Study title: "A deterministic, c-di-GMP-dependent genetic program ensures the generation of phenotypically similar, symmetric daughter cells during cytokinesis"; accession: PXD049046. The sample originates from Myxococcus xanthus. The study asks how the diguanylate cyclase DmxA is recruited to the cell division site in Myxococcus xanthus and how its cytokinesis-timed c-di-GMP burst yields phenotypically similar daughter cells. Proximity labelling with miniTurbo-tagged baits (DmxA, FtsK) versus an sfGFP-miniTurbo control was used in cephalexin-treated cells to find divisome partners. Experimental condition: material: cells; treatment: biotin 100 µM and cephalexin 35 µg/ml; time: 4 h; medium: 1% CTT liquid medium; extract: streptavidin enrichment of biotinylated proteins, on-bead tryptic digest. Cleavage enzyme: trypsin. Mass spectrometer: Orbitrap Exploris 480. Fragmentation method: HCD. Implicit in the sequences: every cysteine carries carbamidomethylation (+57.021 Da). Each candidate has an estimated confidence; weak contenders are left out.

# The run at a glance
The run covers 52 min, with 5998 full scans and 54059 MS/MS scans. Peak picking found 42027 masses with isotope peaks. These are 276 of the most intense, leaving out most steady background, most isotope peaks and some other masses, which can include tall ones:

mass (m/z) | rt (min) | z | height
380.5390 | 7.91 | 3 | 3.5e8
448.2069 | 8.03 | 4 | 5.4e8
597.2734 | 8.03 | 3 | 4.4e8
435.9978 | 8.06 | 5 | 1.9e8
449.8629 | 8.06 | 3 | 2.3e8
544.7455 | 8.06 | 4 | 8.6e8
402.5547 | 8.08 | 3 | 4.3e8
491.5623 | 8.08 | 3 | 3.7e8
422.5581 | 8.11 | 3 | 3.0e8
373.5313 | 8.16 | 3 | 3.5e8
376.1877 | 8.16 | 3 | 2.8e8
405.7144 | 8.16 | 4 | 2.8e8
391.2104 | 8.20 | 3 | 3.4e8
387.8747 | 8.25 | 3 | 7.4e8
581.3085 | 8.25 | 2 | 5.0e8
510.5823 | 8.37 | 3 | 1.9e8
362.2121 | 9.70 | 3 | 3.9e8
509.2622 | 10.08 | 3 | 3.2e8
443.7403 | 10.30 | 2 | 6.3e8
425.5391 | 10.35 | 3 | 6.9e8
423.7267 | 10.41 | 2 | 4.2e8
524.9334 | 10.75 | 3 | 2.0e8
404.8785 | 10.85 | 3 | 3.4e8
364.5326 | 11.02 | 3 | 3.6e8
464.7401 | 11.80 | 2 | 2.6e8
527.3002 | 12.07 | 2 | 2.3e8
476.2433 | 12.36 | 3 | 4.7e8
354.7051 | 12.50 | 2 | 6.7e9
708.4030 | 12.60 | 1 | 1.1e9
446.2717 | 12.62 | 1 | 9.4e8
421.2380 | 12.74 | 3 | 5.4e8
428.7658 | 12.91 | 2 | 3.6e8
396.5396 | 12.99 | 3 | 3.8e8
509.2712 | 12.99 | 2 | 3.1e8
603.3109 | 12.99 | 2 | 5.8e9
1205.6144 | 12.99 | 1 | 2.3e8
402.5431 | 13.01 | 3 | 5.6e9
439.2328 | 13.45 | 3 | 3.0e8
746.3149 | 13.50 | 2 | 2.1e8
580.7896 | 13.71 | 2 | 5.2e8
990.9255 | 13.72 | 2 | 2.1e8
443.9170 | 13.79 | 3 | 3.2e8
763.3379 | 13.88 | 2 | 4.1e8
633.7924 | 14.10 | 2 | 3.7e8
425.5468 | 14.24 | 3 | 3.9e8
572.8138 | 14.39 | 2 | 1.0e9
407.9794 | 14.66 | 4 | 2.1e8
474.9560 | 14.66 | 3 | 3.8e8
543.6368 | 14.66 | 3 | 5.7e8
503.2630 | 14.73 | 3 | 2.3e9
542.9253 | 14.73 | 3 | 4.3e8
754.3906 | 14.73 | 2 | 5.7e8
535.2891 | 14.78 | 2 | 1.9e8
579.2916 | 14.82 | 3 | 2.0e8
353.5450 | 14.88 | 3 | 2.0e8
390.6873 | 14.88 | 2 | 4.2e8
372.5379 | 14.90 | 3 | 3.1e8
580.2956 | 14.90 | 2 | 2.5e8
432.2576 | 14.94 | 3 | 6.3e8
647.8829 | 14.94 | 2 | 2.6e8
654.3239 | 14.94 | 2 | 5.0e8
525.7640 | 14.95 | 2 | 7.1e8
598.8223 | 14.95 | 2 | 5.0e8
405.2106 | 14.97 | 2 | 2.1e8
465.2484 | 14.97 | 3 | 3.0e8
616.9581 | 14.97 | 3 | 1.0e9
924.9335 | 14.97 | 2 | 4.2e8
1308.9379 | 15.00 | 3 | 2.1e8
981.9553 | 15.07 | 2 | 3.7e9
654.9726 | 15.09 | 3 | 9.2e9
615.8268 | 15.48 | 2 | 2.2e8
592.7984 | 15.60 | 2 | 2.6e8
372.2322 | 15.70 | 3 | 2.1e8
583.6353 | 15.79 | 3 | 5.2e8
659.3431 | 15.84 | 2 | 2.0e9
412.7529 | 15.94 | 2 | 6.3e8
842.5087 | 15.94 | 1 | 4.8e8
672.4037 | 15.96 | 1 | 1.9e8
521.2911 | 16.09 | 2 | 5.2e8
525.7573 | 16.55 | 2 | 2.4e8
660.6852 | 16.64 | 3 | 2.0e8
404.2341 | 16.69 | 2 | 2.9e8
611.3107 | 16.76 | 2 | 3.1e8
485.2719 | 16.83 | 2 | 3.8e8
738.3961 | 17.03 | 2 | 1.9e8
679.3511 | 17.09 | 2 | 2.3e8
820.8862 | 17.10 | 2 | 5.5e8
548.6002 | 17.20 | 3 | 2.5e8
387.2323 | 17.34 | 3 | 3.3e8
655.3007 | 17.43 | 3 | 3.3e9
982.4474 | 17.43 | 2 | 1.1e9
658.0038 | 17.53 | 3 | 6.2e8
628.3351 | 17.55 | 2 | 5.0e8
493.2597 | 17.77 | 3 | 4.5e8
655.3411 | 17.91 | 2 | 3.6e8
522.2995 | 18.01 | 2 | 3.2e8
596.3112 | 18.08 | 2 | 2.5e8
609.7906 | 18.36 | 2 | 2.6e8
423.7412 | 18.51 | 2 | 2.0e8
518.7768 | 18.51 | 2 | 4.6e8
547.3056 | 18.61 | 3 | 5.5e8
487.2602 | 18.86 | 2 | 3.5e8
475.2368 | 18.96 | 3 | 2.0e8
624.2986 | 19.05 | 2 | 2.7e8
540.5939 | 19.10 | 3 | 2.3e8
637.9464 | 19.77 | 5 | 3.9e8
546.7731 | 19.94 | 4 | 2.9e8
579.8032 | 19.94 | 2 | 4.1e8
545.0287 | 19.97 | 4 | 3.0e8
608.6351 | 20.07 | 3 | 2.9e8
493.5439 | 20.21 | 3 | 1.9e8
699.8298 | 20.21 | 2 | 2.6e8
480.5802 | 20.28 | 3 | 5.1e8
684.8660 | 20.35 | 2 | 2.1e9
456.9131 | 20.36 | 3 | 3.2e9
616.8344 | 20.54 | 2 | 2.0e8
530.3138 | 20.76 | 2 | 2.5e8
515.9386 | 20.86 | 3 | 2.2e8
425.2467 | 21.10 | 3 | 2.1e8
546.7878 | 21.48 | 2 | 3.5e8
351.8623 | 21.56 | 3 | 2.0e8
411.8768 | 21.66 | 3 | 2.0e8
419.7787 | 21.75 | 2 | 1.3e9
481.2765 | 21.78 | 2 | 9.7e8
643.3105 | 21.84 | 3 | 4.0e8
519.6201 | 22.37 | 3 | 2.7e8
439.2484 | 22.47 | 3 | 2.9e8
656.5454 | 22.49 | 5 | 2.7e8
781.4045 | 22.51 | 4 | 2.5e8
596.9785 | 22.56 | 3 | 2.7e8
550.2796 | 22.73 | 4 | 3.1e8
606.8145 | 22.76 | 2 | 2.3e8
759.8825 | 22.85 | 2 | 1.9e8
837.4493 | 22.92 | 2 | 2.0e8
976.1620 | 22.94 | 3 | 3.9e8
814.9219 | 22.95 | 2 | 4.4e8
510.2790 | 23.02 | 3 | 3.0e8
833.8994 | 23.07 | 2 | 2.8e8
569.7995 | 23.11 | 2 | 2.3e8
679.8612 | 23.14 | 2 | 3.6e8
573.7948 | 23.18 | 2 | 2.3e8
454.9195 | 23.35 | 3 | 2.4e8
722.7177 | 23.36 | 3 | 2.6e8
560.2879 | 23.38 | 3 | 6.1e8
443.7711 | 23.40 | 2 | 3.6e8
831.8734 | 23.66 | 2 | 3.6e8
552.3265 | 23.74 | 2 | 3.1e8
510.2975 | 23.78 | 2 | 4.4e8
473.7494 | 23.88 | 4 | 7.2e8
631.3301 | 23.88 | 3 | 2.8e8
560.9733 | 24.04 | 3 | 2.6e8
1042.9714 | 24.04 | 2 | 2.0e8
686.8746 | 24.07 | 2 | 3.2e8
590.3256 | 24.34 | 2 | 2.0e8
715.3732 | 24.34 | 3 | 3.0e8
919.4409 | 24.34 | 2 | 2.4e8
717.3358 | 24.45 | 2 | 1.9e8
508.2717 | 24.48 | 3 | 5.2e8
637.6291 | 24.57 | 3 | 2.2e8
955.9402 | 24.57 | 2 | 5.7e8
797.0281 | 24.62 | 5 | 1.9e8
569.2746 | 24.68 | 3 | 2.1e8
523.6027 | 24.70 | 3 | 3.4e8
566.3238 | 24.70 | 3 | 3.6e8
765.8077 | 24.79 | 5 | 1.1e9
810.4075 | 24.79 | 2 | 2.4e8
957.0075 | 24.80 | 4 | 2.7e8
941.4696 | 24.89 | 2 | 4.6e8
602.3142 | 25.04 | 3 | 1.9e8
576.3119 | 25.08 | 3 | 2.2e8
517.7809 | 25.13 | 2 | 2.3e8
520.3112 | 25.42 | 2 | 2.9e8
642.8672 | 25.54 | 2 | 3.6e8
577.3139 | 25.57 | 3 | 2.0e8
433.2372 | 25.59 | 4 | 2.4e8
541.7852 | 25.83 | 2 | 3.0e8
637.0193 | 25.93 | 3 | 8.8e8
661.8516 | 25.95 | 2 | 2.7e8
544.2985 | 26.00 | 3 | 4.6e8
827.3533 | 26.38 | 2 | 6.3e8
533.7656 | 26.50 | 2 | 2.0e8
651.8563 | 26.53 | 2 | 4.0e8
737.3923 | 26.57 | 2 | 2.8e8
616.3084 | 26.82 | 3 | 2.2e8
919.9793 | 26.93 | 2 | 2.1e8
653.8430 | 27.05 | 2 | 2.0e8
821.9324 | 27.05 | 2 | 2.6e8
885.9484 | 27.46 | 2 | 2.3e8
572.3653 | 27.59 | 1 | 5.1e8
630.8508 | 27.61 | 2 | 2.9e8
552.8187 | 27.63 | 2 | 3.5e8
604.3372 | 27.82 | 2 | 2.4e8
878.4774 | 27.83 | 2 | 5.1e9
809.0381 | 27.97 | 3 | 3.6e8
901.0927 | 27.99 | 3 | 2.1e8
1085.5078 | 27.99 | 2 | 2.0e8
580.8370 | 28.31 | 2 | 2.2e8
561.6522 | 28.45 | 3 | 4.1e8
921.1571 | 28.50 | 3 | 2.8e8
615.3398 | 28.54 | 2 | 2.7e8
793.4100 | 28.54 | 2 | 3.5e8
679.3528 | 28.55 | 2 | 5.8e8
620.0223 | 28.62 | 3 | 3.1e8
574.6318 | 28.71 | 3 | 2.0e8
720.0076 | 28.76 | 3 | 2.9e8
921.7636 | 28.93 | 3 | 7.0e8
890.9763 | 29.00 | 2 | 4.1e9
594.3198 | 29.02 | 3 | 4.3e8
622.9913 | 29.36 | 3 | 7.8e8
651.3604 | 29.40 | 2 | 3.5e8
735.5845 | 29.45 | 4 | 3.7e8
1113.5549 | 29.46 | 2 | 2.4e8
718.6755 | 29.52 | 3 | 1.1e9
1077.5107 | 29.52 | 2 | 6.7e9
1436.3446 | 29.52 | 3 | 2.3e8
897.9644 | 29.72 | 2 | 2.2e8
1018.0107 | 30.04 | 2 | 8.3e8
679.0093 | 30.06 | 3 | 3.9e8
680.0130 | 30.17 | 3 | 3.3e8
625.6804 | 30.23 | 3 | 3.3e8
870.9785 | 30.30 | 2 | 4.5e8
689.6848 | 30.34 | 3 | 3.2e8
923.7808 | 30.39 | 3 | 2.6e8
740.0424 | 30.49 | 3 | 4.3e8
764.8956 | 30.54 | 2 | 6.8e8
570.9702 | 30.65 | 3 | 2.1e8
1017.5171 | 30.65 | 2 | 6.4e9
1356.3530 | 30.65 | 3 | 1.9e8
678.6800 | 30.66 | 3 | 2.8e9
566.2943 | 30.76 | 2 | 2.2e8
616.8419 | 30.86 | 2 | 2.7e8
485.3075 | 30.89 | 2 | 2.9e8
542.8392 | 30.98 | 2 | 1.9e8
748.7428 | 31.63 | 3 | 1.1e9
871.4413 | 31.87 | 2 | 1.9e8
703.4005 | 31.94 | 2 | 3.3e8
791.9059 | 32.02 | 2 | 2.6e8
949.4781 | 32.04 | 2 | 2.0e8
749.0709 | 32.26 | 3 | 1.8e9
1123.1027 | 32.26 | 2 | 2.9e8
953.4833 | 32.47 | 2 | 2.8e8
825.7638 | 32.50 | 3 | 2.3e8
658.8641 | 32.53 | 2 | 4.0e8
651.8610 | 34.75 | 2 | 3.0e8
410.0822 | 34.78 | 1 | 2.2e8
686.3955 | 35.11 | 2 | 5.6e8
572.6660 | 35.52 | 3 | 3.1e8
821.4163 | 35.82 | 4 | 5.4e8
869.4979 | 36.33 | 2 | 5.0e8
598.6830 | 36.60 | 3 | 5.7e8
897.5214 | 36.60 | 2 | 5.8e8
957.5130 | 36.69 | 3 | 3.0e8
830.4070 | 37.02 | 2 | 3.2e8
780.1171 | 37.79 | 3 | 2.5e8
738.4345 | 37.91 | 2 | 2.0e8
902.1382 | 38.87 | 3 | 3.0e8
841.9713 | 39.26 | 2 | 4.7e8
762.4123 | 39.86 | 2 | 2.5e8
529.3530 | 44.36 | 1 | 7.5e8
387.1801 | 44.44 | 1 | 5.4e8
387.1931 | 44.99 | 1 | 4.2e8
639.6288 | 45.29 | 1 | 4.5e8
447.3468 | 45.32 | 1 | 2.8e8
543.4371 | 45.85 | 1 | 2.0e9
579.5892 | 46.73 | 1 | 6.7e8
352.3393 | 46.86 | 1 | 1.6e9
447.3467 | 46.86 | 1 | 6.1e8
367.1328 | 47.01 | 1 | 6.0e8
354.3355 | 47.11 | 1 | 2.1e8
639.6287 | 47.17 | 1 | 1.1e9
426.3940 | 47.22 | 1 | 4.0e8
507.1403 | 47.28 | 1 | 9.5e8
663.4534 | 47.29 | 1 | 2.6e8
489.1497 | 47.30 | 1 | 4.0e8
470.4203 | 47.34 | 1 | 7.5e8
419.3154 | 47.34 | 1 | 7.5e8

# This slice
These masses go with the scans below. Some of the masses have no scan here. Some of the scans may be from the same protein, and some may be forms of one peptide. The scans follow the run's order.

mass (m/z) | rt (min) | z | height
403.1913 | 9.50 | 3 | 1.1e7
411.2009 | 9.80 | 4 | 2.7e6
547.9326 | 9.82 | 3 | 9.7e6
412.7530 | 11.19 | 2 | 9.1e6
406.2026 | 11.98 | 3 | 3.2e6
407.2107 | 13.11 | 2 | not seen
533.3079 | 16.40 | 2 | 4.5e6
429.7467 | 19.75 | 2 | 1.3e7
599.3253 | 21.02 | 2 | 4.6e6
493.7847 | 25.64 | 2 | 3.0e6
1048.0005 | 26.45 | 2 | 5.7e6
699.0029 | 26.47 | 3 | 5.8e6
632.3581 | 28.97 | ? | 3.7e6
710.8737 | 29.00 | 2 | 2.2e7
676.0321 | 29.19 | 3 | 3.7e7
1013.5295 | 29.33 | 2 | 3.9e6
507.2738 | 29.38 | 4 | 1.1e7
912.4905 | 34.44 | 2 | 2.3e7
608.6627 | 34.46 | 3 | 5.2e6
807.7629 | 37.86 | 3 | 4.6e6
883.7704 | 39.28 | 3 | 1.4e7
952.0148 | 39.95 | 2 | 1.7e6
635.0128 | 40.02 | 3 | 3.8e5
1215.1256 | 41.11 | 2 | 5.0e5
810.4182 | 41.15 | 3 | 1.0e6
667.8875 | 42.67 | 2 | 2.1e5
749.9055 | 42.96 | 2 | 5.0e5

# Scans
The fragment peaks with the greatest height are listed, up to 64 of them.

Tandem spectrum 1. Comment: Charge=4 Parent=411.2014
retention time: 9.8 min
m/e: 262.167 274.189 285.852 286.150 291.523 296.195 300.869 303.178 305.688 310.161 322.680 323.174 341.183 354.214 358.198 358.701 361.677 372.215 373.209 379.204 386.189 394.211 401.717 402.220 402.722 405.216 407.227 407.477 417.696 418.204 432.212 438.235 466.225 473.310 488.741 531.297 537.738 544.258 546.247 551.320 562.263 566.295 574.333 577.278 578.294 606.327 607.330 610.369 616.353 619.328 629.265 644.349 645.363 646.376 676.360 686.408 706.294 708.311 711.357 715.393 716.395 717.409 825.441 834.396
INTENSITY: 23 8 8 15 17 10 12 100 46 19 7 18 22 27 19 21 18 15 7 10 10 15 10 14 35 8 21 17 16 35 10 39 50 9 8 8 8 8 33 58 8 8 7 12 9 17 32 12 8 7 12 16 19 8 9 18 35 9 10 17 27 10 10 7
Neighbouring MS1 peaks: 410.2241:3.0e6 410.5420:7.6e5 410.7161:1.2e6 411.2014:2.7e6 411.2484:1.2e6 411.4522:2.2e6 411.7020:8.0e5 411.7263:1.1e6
Ion assignments:
- 303.178: y2 +QR
- 418.204: y3 +D
- 706.294: y6 +CGA
- 834.396: y7 +K
- 417.696: y7^2
- 466.225: y8^2 +P
- 341.183: b3 +KPD
- 438.235: b4 +P
- 551.320: b5 +I
- 711.357: b6 +C
- 577.278: b10^2
- 286.150: y2-NH3
- 323.174: b3-H2O
Peptide call: KPDPICPKCGADQR, 0.99

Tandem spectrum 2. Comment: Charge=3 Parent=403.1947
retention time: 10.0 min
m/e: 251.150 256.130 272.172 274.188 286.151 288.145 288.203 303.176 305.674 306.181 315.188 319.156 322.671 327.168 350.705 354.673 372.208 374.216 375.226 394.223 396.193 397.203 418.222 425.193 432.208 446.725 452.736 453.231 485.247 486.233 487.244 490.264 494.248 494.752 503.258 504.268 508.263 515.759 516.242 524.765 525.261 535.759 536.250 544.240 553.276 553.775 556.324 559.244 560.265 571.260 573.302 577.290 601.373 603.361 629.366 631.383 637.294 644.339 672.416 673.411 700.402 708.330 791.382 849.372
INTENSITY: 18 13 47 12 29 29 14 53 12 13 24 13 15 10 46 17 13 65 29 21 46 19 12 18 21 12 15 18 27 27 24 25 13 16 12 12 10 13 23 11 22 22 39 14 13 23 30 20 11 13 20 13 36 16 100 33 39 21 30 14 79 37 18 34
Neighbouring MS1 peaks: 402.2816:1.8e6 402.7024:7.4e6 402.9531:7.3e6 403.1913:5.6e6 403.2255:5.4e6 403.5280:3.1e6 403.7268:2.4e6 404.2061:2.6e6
Ion assignments:
- 536.250: y4
- 486.233: y7^2 +CFK
- 535.759: y8^2 +V
- 544.240: b4
- 397.203: y6-H2O^2
- 516.242: a4
Peptide call: HVCFKCQTK, 0.90
Likely interfering peptide: VDHRPGELSGGEAQR [z=4] - y2 303.176, y3 374.216, y4 503.258, b4 508.263, b7 791.382

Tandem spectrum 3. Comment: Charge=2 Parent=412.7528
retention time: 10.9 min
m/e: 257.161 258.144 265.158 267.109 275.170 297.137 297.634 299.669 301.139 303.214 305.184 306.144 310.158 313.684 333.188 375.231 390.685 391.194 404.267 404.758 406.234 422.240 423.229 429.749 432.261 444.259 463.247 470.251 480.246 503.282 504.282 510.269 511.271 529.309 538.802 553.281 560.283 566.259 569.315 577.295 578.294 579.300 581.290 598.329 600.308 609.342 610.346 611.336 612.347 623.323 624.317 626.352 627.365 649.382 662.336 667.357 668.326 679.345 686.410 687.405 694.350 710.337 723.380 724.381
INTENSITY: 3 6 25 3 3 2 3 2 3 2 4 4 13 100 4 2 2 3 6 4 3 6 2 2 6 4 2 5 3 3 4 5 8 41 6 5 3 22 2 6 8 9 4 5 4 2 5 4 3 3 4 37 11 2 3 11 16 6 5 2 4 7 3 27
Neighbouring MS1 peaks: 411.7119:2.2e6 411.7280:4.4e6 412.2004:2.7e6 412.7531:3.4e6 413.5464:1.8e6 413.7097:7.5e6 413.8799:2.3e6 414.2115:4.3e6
Ion assignments:
- 375.231: y3 +TVR
- 432.261: y4 +G
- 529.309: y5 +P
- 265.158: y5^2
- 626.352: y6 +P
- 313.684: y6^2
- 257.161: y2-NH3
- 609.342: y6-NH3
- 258.144: int. GTV
Peptide call: VVPPGTVR, 0.98

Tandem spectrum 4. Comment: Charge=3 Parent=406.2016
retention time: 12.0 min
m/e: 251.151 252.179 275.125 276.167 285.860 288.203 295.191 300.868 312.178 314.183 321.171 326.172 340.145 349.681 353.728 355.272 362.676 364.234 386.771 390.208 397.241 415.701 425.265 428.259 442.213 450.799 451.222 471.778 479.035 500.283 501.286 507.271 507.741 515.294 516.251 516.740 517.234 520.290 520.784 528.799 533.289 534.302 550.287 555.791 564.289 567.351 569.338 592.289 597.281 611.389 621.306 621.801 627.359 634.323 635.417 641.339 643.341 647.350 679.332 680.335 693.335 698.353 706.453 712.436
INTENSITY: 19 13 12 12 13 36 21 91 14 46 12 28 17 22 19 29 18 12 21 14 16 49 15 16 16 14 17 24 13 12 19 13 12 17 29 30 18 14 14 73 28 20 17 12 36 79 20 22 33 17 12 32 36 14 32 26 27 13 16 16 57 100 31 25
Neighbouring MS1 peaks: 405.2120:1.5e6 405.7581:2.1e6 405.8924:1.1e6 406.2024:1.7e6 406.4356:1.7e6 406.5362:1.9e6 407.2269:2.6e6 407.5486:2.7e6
Ion assignments:
- 592.289: y5
- 693.335: y6 +T
- 415.701: y7^2 +H
- 451.222: y8^2 +A
- 516.740: y9^2 +M
- 442.213: y8-H2O^2
- 507.741: y9-H2O^2
Peptide call: ALMAHTQMSAR, 0.90

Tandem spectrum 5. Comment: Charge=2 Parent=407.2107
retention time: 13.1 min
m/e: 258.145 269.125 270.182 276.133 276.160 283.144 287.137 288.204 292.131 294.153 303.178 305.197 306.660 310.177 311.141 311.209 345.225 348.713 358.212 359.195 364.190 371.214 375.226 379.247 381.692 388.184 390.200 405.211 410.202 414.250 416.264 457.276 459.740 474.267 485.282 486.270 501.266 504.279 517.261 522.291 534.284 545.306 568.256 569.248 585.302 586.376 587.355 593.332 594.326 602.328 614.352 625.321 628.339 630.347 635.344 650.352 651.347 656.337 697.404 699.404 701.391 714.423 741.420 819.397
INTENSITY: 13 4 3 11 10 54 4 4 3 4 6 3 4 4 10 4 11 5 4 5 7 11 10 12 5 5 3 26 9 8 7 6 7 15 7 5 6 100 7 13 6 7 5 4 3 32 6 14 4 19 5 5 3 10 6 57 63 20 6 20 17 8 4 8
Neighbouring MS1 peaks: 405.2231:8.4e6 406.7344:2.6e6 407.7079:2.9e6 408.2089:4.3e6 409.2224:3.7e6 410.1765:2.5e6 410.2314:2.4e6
Ion assignments:
- 276.160: y2 +EK
- 375.226: y3 +V
- 522.291: y4 +F
- 593.332: y5 +A
- 650.352: y6 +G
- 292.131: b3 +YGA
- 258.145: y2-H2O
- 504.279: y4-H2O
- 276.133: int. GAF
Peptide call: YGAFVEK, 0.99

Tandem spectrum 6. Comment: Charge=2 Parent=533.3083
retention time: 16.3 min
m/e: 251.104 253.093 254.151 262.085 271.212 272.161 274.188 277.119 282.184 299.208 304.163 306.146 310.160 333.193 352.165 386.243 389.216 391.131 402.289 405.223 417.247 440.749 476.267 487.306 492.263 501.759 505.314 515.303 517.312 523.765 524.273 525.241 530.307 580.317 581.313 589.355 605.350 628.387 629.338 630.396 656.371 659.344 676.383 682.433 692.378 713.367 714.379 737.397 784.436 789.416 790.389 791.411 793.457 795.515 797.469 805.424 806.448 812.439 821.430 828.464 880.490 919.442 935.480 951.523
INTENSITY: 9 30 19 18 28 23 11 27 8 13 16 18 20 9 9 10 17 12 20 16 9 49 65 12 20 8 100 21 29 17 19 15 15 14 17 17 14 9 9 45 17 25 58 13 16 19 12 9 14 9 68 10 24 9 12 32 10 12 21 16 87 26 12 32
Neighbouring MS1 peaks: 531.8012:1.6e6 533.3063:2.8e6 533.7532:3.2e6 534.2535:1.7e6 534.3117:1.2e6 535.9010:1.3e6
Ion assignments:
- 274.188: y2 +VR
- 517.312: y4 +DK
- 630.396: y5 +L
- 793.457: y6 +Y
- 880.490: y7 +S
- 440.749: y7^2
- 951.523: y8 +A
- 476.267: y8^2
- 272.161: b3 +LAS
- 254.151: b3-H2O
Peptide call: LASYLDKVR picked at isotope +1, 0.90
Likely interfering peptide: M[+15.9949]NESIAMVR [z=2] - b2 262.085, b3 391.131, y5 589.355, y6 676.383, y7 805.424

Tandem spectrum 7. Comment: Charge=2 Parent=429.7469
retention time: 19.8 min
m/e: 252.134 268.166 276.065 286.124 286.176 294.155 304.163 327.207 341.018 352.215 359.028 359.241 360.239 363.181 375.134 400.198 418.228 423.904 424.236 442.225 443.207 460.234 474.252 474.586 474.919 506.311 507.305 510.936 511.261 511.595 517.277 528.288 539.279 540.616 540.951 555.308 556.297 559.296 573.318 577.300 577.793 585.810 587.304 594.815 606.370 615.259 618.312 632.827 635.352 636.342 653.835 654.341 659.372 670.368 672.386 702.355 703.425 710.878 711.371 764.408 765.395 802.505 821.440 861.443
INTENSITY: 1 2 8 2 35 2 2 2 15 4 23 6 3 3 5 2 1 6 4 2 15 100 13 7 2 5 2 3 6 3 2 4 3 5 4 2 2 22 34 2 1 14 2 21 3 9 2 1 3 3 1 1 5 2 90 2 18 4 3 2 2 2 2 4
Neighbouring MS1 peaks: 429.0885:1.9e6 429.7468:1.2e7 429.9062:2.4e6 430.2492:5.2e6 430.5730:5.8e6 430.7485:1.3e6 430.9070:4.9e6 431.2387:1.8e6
Ion assignments:
- 363.181: y3 +GMR
- 460.234: y4 +P
- 573.318: y5 +I
- 672.386: y6 +V
- 286.176: b3 +SVV
- 442.225: y4-H2O
- 443.207: y4-NH3
- 268.166: b3-H2O
- 286.124: int. PGM
Peptide call: SVVIPGMR, 0.99
Likely interfering peptide: QGLKPEEFIAR [z=3] - y3 359.241, y4 506.311, y5 635.352, y7 861.443

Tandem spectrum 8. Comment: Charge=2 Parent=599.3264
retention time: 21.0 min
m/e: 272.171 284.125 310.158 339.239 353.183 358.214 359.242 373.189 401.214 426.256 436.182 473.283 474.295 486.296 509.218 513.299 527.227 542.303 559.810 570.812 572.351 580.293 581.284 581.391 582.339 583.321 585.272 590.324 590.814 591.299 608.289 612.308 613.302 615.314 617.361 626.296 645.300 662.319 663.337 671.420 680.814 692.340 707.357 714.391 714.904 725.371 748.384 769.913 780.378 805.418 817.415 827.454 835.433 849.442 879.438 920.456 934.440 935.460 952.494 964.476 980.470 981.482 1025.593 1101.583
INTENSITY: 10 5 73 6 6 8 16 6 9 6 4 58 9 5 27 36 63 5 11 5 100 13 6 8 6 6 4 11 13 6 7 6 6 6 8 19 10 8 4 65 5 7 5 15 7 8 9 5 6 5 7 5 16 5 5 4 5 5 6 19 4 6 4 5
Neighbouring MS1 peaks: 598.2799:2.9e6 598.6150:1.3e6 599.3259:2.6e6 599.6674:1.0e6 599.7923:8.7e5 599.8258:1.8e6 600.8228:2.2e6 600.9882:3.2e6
Ion assignments:
- 359.242: y3 +LAR
- 473.283: y4 +N
- 572.351: y5 +V
- 671.420: y6 +V
- 1025.593: y7 +K[+226.0776]
- 513.299: y7^2
- 570.812: y8^2 +D
- 527.227: b3 +GDK[+226.0776]
- 626.296: b4 +V
- 725.371: b5 +V
- 952.494: b7 +NL
- 509.218: b3-H2O
- 608.289: b4-H2O
- 707.357: b5-H2O
- 935.460: b7-NH3
- 590.324: precursor-H2O^2
- 590.814: precursor-NH3^2
Peptide call: GDK[+226.0776]VVNLAR, 0.90

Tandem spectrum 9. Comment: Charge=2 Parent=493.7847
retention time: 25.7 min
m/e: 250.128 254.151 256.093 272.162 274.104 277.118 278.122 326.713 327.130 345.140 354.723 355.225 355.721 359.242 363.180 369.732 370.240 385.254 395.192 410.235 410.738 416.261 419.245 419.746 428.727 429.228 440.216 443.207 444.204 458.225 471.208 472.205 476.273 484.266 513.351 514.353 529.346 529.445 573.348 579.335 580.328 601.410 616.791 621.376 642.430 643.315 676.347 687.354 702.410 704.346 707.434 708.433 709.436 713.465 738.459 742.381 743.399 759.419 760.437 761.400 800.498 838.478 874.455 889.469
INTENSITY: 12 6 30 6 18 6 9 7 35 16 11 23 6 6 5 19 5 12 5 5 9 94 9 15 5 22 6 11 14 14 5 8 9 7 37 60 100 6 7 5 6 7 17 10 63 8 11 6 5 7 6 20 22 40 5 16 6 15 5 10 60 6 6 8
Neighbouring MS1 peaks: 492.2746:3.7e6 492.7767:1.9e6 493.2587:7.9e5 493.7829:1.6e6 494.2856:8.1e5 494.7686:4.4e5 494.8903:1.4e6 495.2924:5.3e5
Ion assignments:
- 359.242: y3 +LAR
- 416.261: y4 +G
- 529.346: y5 +L
- 642.430: y6 +L
- 713.465: y7 +A
- 800.498: y8 +S
- 274.104: b3 +DAS
- 345.140: b4 +A
- 458.225: b5 +L
- 256.093: b3-H2O
- 327.130: b4-H2O
- 440.216: b5-H2O
- 254.151: int. SAL-H2O
- 272.162: int. SAL
Peptide call: DASALLGLAR, 0.99

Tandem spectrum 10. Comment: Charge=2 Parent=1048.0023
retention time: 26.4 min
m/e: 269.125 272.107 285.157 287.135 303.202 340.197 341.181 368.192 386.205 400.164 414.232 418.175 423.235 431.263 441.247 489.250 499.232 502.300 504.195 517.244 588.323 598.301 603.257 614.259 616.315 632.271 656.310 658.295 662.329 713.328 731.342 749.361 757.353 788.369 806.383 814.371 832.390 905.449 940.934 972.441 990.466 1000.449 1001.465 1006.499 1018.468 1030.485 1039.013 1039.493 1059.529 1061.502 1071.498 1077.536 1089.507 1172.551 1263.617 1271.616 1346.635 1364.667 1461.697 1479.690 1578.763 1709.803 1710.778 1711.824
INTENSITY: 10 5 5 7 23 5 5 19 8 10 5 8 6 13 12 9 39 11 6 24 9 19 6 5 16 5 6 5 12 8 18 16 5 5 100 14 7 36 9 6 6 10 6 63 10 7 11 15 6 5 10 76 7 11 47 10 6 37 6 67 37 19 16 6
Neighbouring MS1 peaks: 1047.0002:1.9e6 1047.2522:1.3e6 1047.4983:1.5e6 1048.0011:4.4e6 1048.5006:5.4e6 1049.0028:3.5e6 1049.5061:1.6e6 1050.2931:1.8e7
Ion assignments:
- 303.202: y3 +VGK
- 431.263: y4 +Q
- 502.300: y5 +A
- 662.329: y6 +C
- 749.361: y7 +S
- 806.383: y8 +G
- 905.449: y9 +V
- 1006.499: y10 +T
- 1077.536: y11 +A
- 1263.617: y12 +W
- 1364.667: y13 +T
- 1479.690: y14 +D
- 1578.763: y15 +V
- 1709.803: y16 +M
- 285.157: b4
- 386.205: b5 +T
- 517.244: b6 +M
- 616.315: b7 +V
- 731.342: b8 +D
- 832.390: b9 +T
- 1018.468: b10 +W
- 1089.507: b11 +A
- 1346.635: b14 +TVG
- 414.232: y4-NH3
- 788.369: y8-H2O
- 1059.529: y11-H2O
- 368.192: b5-H2O
- 499.232: b6-H2O
- 598.301: b7-H2O
- 713.328: b8-H2O
- 814.371: b9-H2O
- 1000.449: b10-H2O
- 1071.498: b11-H2O
- 1172.551: b12-H2O
- 1271.616: b13-H2O
- 489.250: a6
- 990.466: a10
- 1039.493: precursor-NH3^2
- 287.135: int. GAGT
Peptide call: VGAGTMVDTWATVGSCAQVGK, 0.99

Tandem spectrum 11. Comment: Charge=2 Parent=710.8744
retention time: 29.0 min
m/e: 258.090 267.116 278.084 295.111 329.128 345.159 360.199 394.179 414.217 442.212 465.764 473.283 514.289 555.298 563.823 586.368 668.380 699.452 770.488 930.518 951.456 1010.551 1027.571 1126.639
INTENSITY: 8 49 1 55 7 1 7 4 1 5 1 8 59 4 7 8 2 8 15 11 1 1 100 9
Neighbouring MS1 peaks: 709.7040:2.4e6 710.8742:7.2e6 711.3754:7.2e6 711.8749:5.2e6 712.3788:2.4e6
Ion assignments:
- 360.199: y3 +GQR
- 473.283: y4 +I
- 586.368: y5 +I
- 699.452: y6 +L
- 770.488: y7 +A
- 930.518: y8 +C
- 465.764: y8^2
- 1027.571: y9 +P
- 514.289: y9^2
- 1126.639: y10 +V
- 563.823: y10^2
- 295.111: b2 +YM
- 394.179: b3 +V
- 1010.551: y9-NH3
- 267.116: a2
- 258.090: int. PC
- 329.128: int. PCA
- 345.159: int. CAL
- 442.212: int. PCAL
- 555.298: int. PCALI
- 668.380: int. PCALII
Peptide call: YMVPCALIIGQR, 0.99

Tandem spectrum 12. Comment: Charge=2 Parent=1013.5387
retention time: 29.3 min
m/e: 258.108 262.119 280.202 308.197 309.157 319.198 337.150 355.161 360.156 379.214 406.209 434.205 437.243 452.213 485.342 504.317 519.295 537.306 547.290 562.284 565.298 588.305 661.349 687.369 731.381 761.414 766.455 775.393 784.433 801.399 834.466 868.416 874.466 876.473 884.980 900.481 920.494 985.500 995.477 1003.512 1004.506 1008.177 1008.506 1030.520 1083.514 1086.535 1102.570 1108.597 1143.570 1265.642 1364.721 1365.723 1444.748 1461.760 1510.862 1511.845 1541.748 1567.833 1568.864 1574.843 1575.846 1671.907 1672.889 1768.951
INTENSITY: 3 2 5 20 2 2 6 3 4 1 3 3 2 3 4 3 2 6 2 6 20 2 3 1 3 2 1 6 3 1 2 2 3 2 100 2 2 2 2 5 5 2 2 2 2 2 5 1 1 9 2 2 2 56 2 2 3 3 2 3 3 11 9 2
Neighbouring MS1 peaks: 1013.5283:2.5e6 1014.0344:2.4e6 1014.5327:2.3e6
Ion assignments:
- 485.342: y4
- 1567.833: y13
- 784.433: y13^2
- 360.156: b3 +VME
- 1541.748: b13
Peptide call: VMEVGPFEFYDKVPLKK, 0.60; or other, 0.40

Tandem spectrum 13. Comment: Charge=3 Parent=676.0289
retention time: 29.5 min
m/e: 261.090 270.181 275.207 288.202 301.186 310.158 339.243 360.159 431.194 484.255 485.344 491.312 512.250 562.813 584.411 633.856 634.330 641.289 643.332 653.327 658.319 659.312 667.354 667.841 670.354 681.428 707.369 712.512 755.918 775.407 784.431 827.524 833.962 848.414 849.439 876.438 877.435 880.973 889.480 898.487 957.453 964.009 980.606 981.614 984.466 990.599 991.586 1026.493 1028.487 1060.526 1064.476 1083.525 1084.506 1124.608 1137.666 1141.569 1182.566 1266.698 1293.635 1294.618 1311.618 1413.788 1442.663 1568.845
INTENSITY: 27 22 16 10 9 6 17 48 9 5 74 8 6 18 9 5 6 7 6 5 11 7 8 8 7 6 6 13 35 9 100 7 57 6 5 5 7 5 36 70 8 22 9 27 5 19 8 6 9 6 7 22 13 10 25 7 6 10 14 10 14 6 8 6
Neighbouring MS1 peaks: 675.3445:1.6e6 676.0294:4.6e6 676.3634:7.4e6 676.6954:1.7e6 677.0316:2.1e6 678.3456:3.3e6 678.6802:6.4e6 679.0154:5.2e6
Ion assignments:
- 275.207: y2 +KK
- 485.344: y4 +PL
- 584.411: y5 +V
- 712.512: y6 +K
- 827.524: y7 +D
- 990.599: y8 +Y
- 1137.666: y9 +F
- 1266.698: y10 +E
- 633.856: y10^2
- 1413.788: y11 +F
- 755.918: y12^2 +P
- 784.431: y13^2 +G
- 833.962: y14^2 +V
- 898.487: y15^2 +E
- 964.009: y16^2 +M
- 360.159: b3 +VME
- 1442.663: b12
- 876.438: b15^2 +VPL
- 889.480: y15-H2O^2
- 670.354: precursor-NH3^3
- 261.090: int. ME
- 431.194: int. GPFE
Peptide call: VMEVGPFEFYDKVPLKK, 0.99

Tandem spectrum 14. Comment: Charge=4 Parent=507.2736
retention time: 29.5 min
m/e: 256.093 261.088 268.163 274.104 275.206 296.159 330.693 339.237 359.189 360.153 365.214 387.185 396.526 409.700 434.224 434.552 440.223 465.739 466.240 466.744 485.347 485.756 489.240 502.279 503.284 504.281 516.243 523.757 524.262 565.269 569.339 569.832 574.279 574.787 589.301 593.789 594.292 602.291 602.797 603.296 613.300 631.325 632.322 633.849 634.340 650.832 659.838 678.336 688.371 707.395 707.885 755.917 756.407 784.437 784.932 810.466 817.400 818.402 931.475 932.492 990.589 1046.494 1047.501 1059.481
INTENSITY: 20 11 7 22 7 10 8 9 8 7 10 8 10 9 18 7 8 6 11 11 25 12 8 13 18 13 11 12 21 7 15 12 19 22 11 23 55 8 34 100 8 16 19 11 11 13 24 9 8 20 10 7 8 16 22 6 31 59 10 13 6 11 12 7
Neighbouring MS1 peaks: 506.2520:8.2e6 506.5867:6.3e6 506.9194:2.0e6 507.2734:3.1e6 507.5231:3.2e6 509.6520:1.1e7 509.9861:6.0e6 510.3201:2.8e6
The same neutral mass as scan 13, in a different charge state and at about the same time. The peaks in common include scan 13's b3, y2, y4, y8, y10^2, y12^2 and y13^2.
Ion assignments:
- 275.206: y2 +KK
- 485.347: y4 +PL
- 990.589: y8
- 569.339: y9^2 +F
- 633.849: y10^2 +E
- 707.395: y11^2 +F
- 755.917: y12^2 +P
- 504.281: y12^3
- 784.437: y13^2 +G
- 360.153: b3 +VME
- 516.243: b5 +VG
- 613.300: b6 +P
- 931.475: b16-H2O^2
- 784.932: y13^2 13C
Peptide call: VMEVGPFEFYDKVPLKK, 0.99

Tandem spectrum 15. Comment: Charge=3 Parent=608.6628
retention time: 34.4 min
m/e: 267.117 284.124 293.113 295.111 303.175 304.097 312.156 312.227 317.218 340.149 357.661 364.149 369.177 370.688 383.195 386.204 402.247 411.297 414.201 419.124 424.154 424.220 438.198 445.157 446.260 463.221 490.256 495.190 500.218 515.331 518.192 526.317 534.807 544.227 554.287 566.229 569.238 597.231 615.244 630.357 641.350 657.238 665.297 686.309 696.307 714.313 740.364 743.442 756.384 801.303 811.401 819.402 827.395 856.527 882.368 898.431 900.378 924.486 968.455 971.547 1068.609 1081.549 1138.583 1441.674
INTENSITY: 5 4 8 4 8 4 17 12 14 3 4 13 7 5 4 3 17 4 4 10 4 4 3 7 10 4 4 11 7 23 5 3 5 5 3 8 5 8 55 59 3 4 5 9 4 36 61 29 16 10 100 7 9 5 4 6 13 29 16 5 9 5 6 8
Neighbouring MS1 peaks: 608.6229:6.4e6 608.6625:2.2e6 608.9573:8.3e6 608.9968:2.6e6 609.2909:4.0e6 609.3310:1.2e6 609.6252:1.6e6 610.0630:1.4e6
Ion assignments:
- 303.175: y2 +QR
- 402.247: y3 +V
- 515.331: y4 +L
- 630.357: y5 +D
- 743.442: y6 +L
- 856.527: y7 +L
- 971.547: y8 +D
- 1068.609: y9 +P
- 534.807: y9^2
- 312.227: b3 +VLV
- 411.297: b4 +V
- 526.317: b5 +D
- 641.350: b6 +D
- 756.384: b7 +D
- 968.455: b9 +PD
- 1081.549: b10 +L
- 445.157: int. VDDD
Peptide call: VLVVDDDPDLLDLVQR, 0.99
Likely interfering peptide: GEPVDGMDVLAMYEAVK [z=3] - b3 284.124, y3 317.218, b4 383.195, y4 446.260, y6 740.364, y7 811.401, b9 900.378, y8 924.486, y10 1138.583, y13 1441.674

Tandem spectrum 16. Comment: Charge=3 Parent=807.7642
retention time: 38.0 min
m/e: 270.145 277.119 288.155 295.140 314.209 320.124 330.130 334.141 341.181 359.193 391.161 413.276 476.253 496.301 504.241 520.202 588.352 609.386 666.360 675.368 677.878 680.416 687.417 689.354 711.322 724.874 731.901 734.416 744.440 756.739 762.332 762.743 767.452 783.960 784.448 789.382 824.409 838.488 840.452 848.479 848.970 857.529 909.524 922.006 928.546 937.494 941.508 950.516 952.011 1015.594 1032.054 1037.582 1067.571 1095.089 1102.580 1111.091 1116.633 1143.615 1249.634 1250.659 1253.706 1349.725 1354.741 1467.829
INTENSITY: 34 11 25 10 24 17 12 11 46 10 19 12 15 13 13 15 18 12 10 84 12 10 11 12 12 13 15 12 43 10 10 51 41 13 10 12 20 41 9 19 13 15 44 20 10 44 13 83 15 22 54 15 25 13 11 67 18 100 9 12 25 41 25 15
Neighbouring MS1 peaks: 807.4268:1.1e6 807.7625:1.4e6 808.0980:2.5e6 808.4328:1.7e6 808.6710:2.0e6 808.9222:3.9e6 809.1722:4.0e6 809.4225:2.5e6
Ion assignments:
- 588.352: y5
- 687.417: y6 +V
- 744.440: y7 +G
- 857.529: y8 +L
- 928.546: y9 +A
- 1015.594: y10 +S
- 1116.633: y11 +T
- 1253.706: y12 +H
- 1354.741: y13 +T
- 677.878: y13^2
- 1467.829: y14 +L
- 734.416: y14^2
- 783.960: y15^2 +V
- 848.479: y16^2 +E
- 922.006: y17^2 +F
- 950.516: y18^2 +G
- 1032.054: y19^2 +Y
- 1067.571: y20^2 +A
- 1111.091: y21^2 +S
- 288.155: b3 +SLS
- 359.193: b4 +A
- 941.508: y18-H2O^2
- 1102.580: y21-NH3^2
- 270.145: b3-H2O
- 341.181: b4-H2O
- 504.241: b5-H2O
- 277.119: int. FE
- 314.209: int. VLT
- 334.141: int. GFE
Peptide call: SLSAYGFEVLTHTSALGVSNLVR, 0.99
Likely interfering peptide: AIDGFEAELPPMTHFILPGGTQAASALHLAR [z=4] - y4 496.301, y5 609.386, y7 767.452, y8 838.488, y9 909.524, y10 1037.582, y14 1349.725

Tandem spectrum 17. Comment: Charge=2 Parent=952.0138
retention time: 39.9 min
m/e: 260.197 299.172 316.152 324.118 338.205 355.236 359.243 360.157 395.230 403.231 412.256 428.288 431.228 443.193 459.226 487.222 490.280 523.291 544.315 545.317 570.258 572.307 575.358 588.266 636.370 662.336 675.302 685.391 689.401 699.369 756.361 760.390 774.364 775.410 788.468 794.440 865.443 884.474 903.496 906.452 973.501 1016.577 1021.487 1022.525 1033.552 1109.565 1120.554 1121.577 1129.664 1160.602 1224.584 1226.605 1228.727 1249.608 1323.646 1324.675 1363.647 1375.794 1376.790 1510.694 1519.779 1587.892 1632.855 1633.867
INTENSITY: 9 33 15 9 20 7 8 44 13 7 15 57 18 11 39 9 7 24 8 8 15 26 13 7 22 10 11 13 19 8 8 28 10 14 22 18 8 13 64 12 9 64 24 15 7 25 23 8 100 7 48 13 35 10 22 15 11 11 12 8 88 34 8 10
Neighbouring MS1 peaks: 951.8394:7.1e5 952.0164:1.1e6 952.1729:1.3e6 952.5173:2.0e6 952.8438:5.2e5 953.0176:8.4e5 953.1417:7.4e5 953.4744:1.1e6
Ion assignments:
- 260.197: y2 +LK
- 428.288: y4 +PA
- 575.358: y5 +F
- 689.401: y6 +N
- 788.468: y7 +V
- 903.496: y8 +D
- 1016.577: y9 +I
- 1129.664: y10 +L
- 1228.727: y11 +V
- 1375.794: y12 +F
- 1587.892: y14 +PD
- 794.440: y14^2
- 316.152: b3 +SVE
- 675.302: b6 +PDF
- 774.364: b7 +V
- 756.361: b7-H2O
- 360.157: int. PDF
- 459.226: int. PDFV
- 572.307: int. PDFVL
- 685.391: int. PDFVLI
- 1376.790: y12 13C
Peptide call: SVEPDFVLIDVNFPALK, 0.99
Likely interfering peptide: LIQAQSTAAMLTTFNEVDM[+15.9949]GEVMALR [z=3] - b3 355.236, y3 359.243, y4 490.280, y7 775.410

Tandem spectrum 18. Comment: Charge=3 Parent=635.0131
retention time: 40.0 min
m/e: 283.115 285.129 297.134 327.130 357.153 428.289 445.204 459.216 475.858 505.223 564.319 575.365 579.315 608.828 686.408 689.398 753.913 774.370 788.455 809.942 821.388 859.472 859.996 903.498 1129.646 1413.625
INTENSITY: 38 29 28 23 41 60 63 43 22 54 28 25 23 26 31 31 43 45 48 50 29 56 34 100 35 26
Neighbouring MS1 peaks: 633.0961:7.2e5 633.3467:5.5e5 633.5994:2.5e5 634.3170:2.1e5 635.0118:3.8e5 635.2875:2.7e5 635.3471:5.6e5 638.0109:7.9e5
Same neutral mass as scan 17, in a different charge state and at about the same time. The peaks in common include that scan's b7, y4, y5, y6, y7, y8 and y10.
Ion assignments:
- 428.289: y4
- 575.365: y5 +F
- 689.398: y6 +N
- 788.455: y7 +V
- 903.498: y8 +D
- 1129.646: y10 +LI
- 774.370: b7
Peptide call: SVEPDFVLIDVNFPALK, 0.90

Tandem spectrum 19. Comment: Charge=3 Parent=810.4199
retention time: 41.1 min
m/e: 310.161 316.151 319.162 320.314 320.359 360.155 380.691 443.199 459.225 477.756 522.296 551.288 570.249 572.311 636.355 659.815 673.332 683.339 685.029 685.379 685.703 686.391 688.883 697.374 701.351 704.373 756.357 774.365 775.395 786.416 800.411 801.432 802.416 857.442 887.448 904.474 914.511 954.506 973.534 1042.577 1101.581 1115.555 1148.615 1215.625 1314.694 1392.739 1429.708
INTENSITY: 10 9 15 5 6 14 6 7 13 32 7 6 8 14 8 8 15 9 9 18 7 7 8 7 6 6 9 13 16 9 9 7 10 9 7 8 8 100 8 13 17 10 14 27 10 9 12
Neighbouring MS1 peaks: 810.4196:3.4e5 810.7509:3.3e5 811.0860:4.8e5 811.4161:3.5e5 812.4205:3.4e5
Relative to scan 18, this peptide measures about 526.22 Da heavier. Shared peaks include that scan's b7. Shifted by that mass: that scan's y4 to 954.506 (y7 here), y5 to 1101.581 (y8 here), y6 to 1215.625 (y9 here), y7 to 1314.694 (y10 here), y8 to 1429.708 (y11 here).
Ion assignments:
- 319.162: y3 +GDK
- 673.332: y4 +K[+226.0776]
- 786.416: y5 +L
- 857.442: y6 +A
- 954.506: y7 +P
- 477.756: y7^2
- 1101.581: y8 +F
- 551.288: y8^2
- 1215.625: y9 +N
- 1314.694: y10 +V
- 1429.708: y11 +D
- 316.151: b3 +SVE
- 774.365: b7
- 887.448: b8 +L
- 1115.555: b10 +ID
- 756.357: b7-H2O
- 360.155: int. PDF
- 459.225: int. PDFV
- 572.311: int. PDFVL
- 636.355: int. PALK[+226.0776]
Peptide call: SVEPDFVLIDVNFPALK[+226.0776]GDK, 0.90

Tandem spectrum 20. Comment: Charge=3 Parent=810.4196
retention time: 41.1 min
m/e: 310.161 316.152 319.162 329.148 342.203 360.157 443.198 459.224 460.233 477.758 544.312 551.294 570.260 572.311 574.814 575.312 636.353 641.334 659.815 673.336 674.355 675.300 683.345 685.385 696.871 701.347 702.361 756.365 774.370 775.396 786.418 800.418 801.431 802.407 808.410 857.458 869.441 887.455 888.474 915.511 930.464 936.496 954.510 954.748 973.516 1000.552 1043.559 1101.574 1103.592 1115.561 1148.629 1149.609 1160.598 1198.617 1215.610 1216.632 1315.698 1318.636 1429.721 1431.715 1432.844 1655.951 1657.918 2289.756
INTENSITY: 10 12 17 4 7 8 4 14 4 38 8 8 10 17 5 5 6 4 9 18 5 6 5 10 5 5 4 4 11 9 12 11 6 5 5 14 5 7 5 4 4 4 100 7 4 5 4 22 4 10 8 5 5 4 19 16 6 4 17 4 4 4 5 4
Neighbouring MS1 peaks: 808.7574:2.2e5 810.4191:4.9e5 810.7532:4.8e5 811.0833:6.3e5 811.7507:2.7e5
Same precursor as scan 19 and at about the same time. Shared peaks include that scan's y5, y6, y7, y7^2, y8, y8^2, y9 and y11.
Ion assignments:
- 319.162: y3 +GDK
- 673.336: y4 +K[+226.0776]
- 786.418: y5 +L
- 857.458: y6 +A
- 954.510: y7 +P
- 477.758: y7^2
- 1101.574: y8 +F
- 551.294: y8^2
- 1215.610: y9 +N
- 1429.721: y11 +DV
- 316.152: b3 +SVE
- 675.300: b6 +PDF
- 774.370: b7 +V
- 887.455: b8 +L
- 1115.561: b10 +ID
- 936.496: y7-H2O
- 756.365: b7-H2O
- 869.441: b8-H2O
- 329.148: int. DVN
- 342.203: int. LID
- 360.157: int. PDF
- 459.224: int. PDFV
- 572.311: int. PDFVL
- 636.353: int. PALK[+226.0776]
Peptide call: SVEPDFVLIDVNFPALK[+226.0776]GDK, 0.90

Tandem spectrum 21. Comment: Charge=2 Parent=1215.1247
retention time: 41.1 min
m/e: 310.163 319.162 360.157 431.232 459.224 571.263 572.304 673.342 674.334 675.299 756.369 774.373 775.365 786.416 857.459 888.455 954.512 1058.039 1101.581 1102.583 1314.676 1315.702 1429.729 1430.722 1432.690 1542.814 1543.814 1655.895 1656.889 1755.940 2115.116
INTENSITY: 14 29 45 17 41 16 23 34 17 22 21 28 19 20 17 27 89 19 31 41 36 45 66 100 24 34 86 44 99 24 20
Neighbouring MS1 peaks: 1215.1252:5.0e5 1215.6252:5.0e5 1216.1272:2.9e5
The same neutral mass as scan 20, at another charge and at about the same time. Shared peaks include scan 20's b7, y3, y4, y5, y6, y7, y8 and y11.
Ion assignments:
- 319.162: y3 +GDK
- 673.342: y4 +K[+226.0776]
- 786.416: y5 +L
- 857.459: y6 +A
- 954.512: y7 +P
- 1101.581: y8 +F
- 1314.676: y10 +VN
- 1429.729: y11 +D
- 1542.814: y12 +I
- 1655.895: y13 +L
- 675.299: b6
- 774.373: b7 +V
- 756.369: b7-H2O
- 360.157: int. PDF
- 459.224: int. PDFV
- 1102.583: y8 13C
- 1430.722: y11 13C
Peptide call: SVEPDFVLIDVNFPALK[+226.0776]GDK, 0.90

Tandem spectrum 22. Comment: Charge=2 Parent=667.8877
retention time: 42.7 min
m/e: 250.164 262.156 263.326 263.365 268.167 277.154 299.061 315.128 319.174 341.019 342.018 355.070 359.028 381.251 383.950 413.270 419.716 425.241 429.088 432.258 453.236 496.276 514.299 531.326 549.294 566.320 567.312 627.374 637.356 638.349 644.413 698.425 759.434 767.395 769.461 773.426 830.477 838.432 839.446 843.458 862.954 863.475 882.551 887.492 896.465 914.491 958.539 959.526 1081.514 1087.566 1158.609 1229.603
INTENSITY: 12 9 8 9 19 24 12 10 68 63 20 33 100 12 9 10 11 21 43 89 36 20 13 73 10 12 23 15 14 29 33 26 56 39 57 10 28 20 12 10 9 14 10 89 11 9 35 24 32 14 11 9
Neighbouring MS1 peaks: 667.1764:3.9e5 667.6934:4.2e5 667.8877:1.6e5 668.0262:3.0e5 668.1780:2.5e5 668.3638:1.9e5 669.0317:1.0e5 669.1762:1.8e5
Ion assignments:
- 514.299: y5
- 627.374: y6 +L
- 698.425: y7 +A
- 769.461: y8 +A
- 882.551: y9 +L
- 453.236: b4
- 566.320: b5 +L
- 637.356: b6 +A
- 549.294: b5-NH3
- 425.241: a4
Peptide call: [-17.0265]-QLDLLAALAAQPK, 0.90
Likely interfering peptide: YLPGILDAAEAGADLVLGSR [z=3] - b2 277.154, y3 319.174, y4 432.258, y5 531.326, y6 644.413, y7 759.434, y8 830.477, b8 843.458, y9 887.492, y10 958.539, y12 1158.609

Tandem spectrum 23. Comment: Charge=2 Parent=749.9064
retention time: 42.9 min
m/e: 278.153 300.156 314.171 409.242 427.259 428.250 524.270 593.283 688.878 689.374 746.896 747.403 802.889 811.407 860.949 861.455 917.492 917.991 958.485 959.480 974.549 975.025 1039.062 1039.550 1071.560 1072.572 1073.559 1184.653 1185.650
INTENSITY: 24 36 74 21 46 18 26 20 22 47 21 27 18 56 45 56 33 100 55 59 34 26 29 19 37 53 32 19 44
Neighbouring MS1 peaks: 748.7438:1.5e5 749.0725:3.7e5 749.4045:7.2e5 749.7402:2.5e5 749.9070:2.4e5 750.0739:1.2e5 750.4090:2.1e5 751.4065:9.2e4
Ion assignments:
- 278.153: y2 +MK
- 811.407: y7
- 958.485: y8 +F
- 1071.560: y9 +L
- 1184.653: y10 +L
- 314.171: b3 +EAI
- 427.259: b4 +L
- 409.242: b4-H2O
- 959.480: y8 13C
- 1072.572: y9 13C
- 1185.650: y10 13C
Peptide call: EAILLFFAVSEMK picked at isotope +1, 0.90

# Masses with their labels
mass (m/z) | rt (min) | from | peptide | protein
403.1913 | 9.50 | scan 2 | HVCFKCQTK | TIGR02300 family protein (A0AAE6G4T8)
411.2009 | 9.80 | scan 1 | KPDPICPKCGADQR | TIGR02300 family protein (A0AAE6G4T8)
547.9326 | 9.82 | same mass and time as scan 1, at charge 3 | KPDPICPKCGADQR | TIGR02300 family protein (A0AAE6G4T8)
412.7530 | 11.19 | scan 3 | VVPPGTVR | 2,3,4,5-tetrahydropyridine-2,6-dicarboxylate N-succinyltransferase (A0AAE6KVJ8)
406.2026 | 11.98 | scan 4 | ALMAHTQMSAR | hslV
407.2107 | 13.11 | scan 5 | YGAFVEK | 2,3,4,5-tetrahydropyridine-2,6-dicarboxylate N-succinyltransferase (A0AAE6KVJ8)
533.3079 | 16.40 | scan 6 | LASYLDKVR picked at isotope +1 | KRT10 of Homo sapiens (or a close relative), a contaminant
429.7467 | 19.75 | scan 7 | SVVIPGMR | 2,3,4,5-tetrahydropyridine-2,6-dicarboxylate N-succinyltransferase (A0AAE6KVJ8)
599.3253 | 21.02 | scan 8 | GDK[+226.0776]VVNLAR | Response regulator (Q4VPT2)
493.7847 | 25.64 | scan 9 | DASALLGLAR | Tetratricopeptide repeat protein (A0AAE6G3S8)
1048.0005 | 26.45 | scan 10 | VGAGTMVDTWATVGSCAQVGK | 2,3,4,5-tetrahydropyridine-2,6-dicarboxylate N-succinyltransferase (A0AAE6KVJ8)
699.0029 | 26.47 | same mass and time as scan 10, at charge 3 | VGAGTMVDTWATVGSCAQVGK | 2,3,4,5-tetrahydropyridine-2,6-dicarboxylate N-succinyltransferase (A0AAE6KVJ8)
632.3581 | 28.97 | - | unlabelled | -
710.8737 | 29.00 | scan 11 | YMVPCALIIGQR | 2,3,4,5-tetrahydropyridine-2,6-dicarboxylate N-succinyltransferase (A0AAE6KVJ8)
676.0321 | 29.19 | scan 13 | VMEVGPFEFYDKVPLKK | 2,3,4,5-tetrahydropyridine-2,6-dicarboxylate N-succinyltransferase (A0AAE6KVJ8)
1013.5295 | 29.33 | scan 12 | VMEVGPFEFYDKVPLKK (uncertain) | 2,3,4,5-tetrahydropyridine-2,6-dicarboxylate N-succinyltransferase (A0AAE6KVJ8), if the peptide is right
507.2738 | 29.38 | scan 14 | VMEVGPFEFYDKVPLKK | 2,3,4,5-tetrahydropyridine-2,6-dicarboxylate N-succinyltransferase (A0AAE6KVJ8)
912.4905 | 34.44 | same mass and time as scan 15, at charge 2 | VLVVDDDPDLLDLVQR | Response regulator (Q4VPT2)
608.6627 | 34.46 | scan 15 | VLVVDDDPDLLDLVQR | Response regulator (Q4VPT2)
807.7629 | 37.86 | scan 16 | SLSAYGFEVLTHTSALGVSNLVR | Response regulator (Q4VPT2)
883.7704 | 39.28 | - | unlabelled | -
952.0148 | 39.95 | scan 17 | SVEPDFVLIDVNFPALK | Response regulator (Q4VPT2)
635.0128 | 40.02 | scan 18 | SVEPDFVLIDVNFPALK | Response regulator (Q4VPT2)
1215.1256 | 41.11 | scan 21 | SVEPDFVLIDVNFPALK[+226.0776]GDK | Response regulator (Q4VPT2)
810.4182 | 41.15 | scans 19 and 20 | SVEPDFVLIDVNFPALK[+226.0776]GDK | Response regulator (Q4VPT2)
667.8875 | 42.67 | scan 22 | [-17.0265]-QLDLLAALAAQPK | Tetratricopeptide repeat protein (A0AAE6G3S8)
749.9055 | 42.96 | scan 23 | EAILLFFAVSEMK picked at isotope +1 | 2,3,4,5-tetrahydropyridine-2,6-dicarboxylate N-succinyltransferase (A0AAE6KVJ8)

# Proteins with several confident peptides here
- Scans 1 and 2: 2 peptides of TIGR02300 family protein (BHS09_28650, A0AAE6G4T8). These scans cover residues 10-18 and 24-37 of its 97 residues.
- Scans 3, 5, 7, 10, 11, 13, 14 and 23: 7 peptides of 2,3,4,5-tetrahydropyridine-2,6-dicarboxylate N-succinyltransferase (BHS09_34000, A0AAE6KVJ8). These scans cover residues 60-89, 98-112, 127-147, 226-233 and 242-253 of its 274 residues. Scan 12 may belong here too.
- Scans 8, 15, 16, 17, 18, 19, 20 and 21: 5 peptides of Response regulator (Q4VPT2). These scans cover residues 8-72 of its 136 residues.
- Scans 9 and 22: 2 peptides of Tetratricopeptide repeat protein (BHS09_27525, A0AAE6G3S8). These scans cover residues 36-45 and 89-101 of its 390 residues.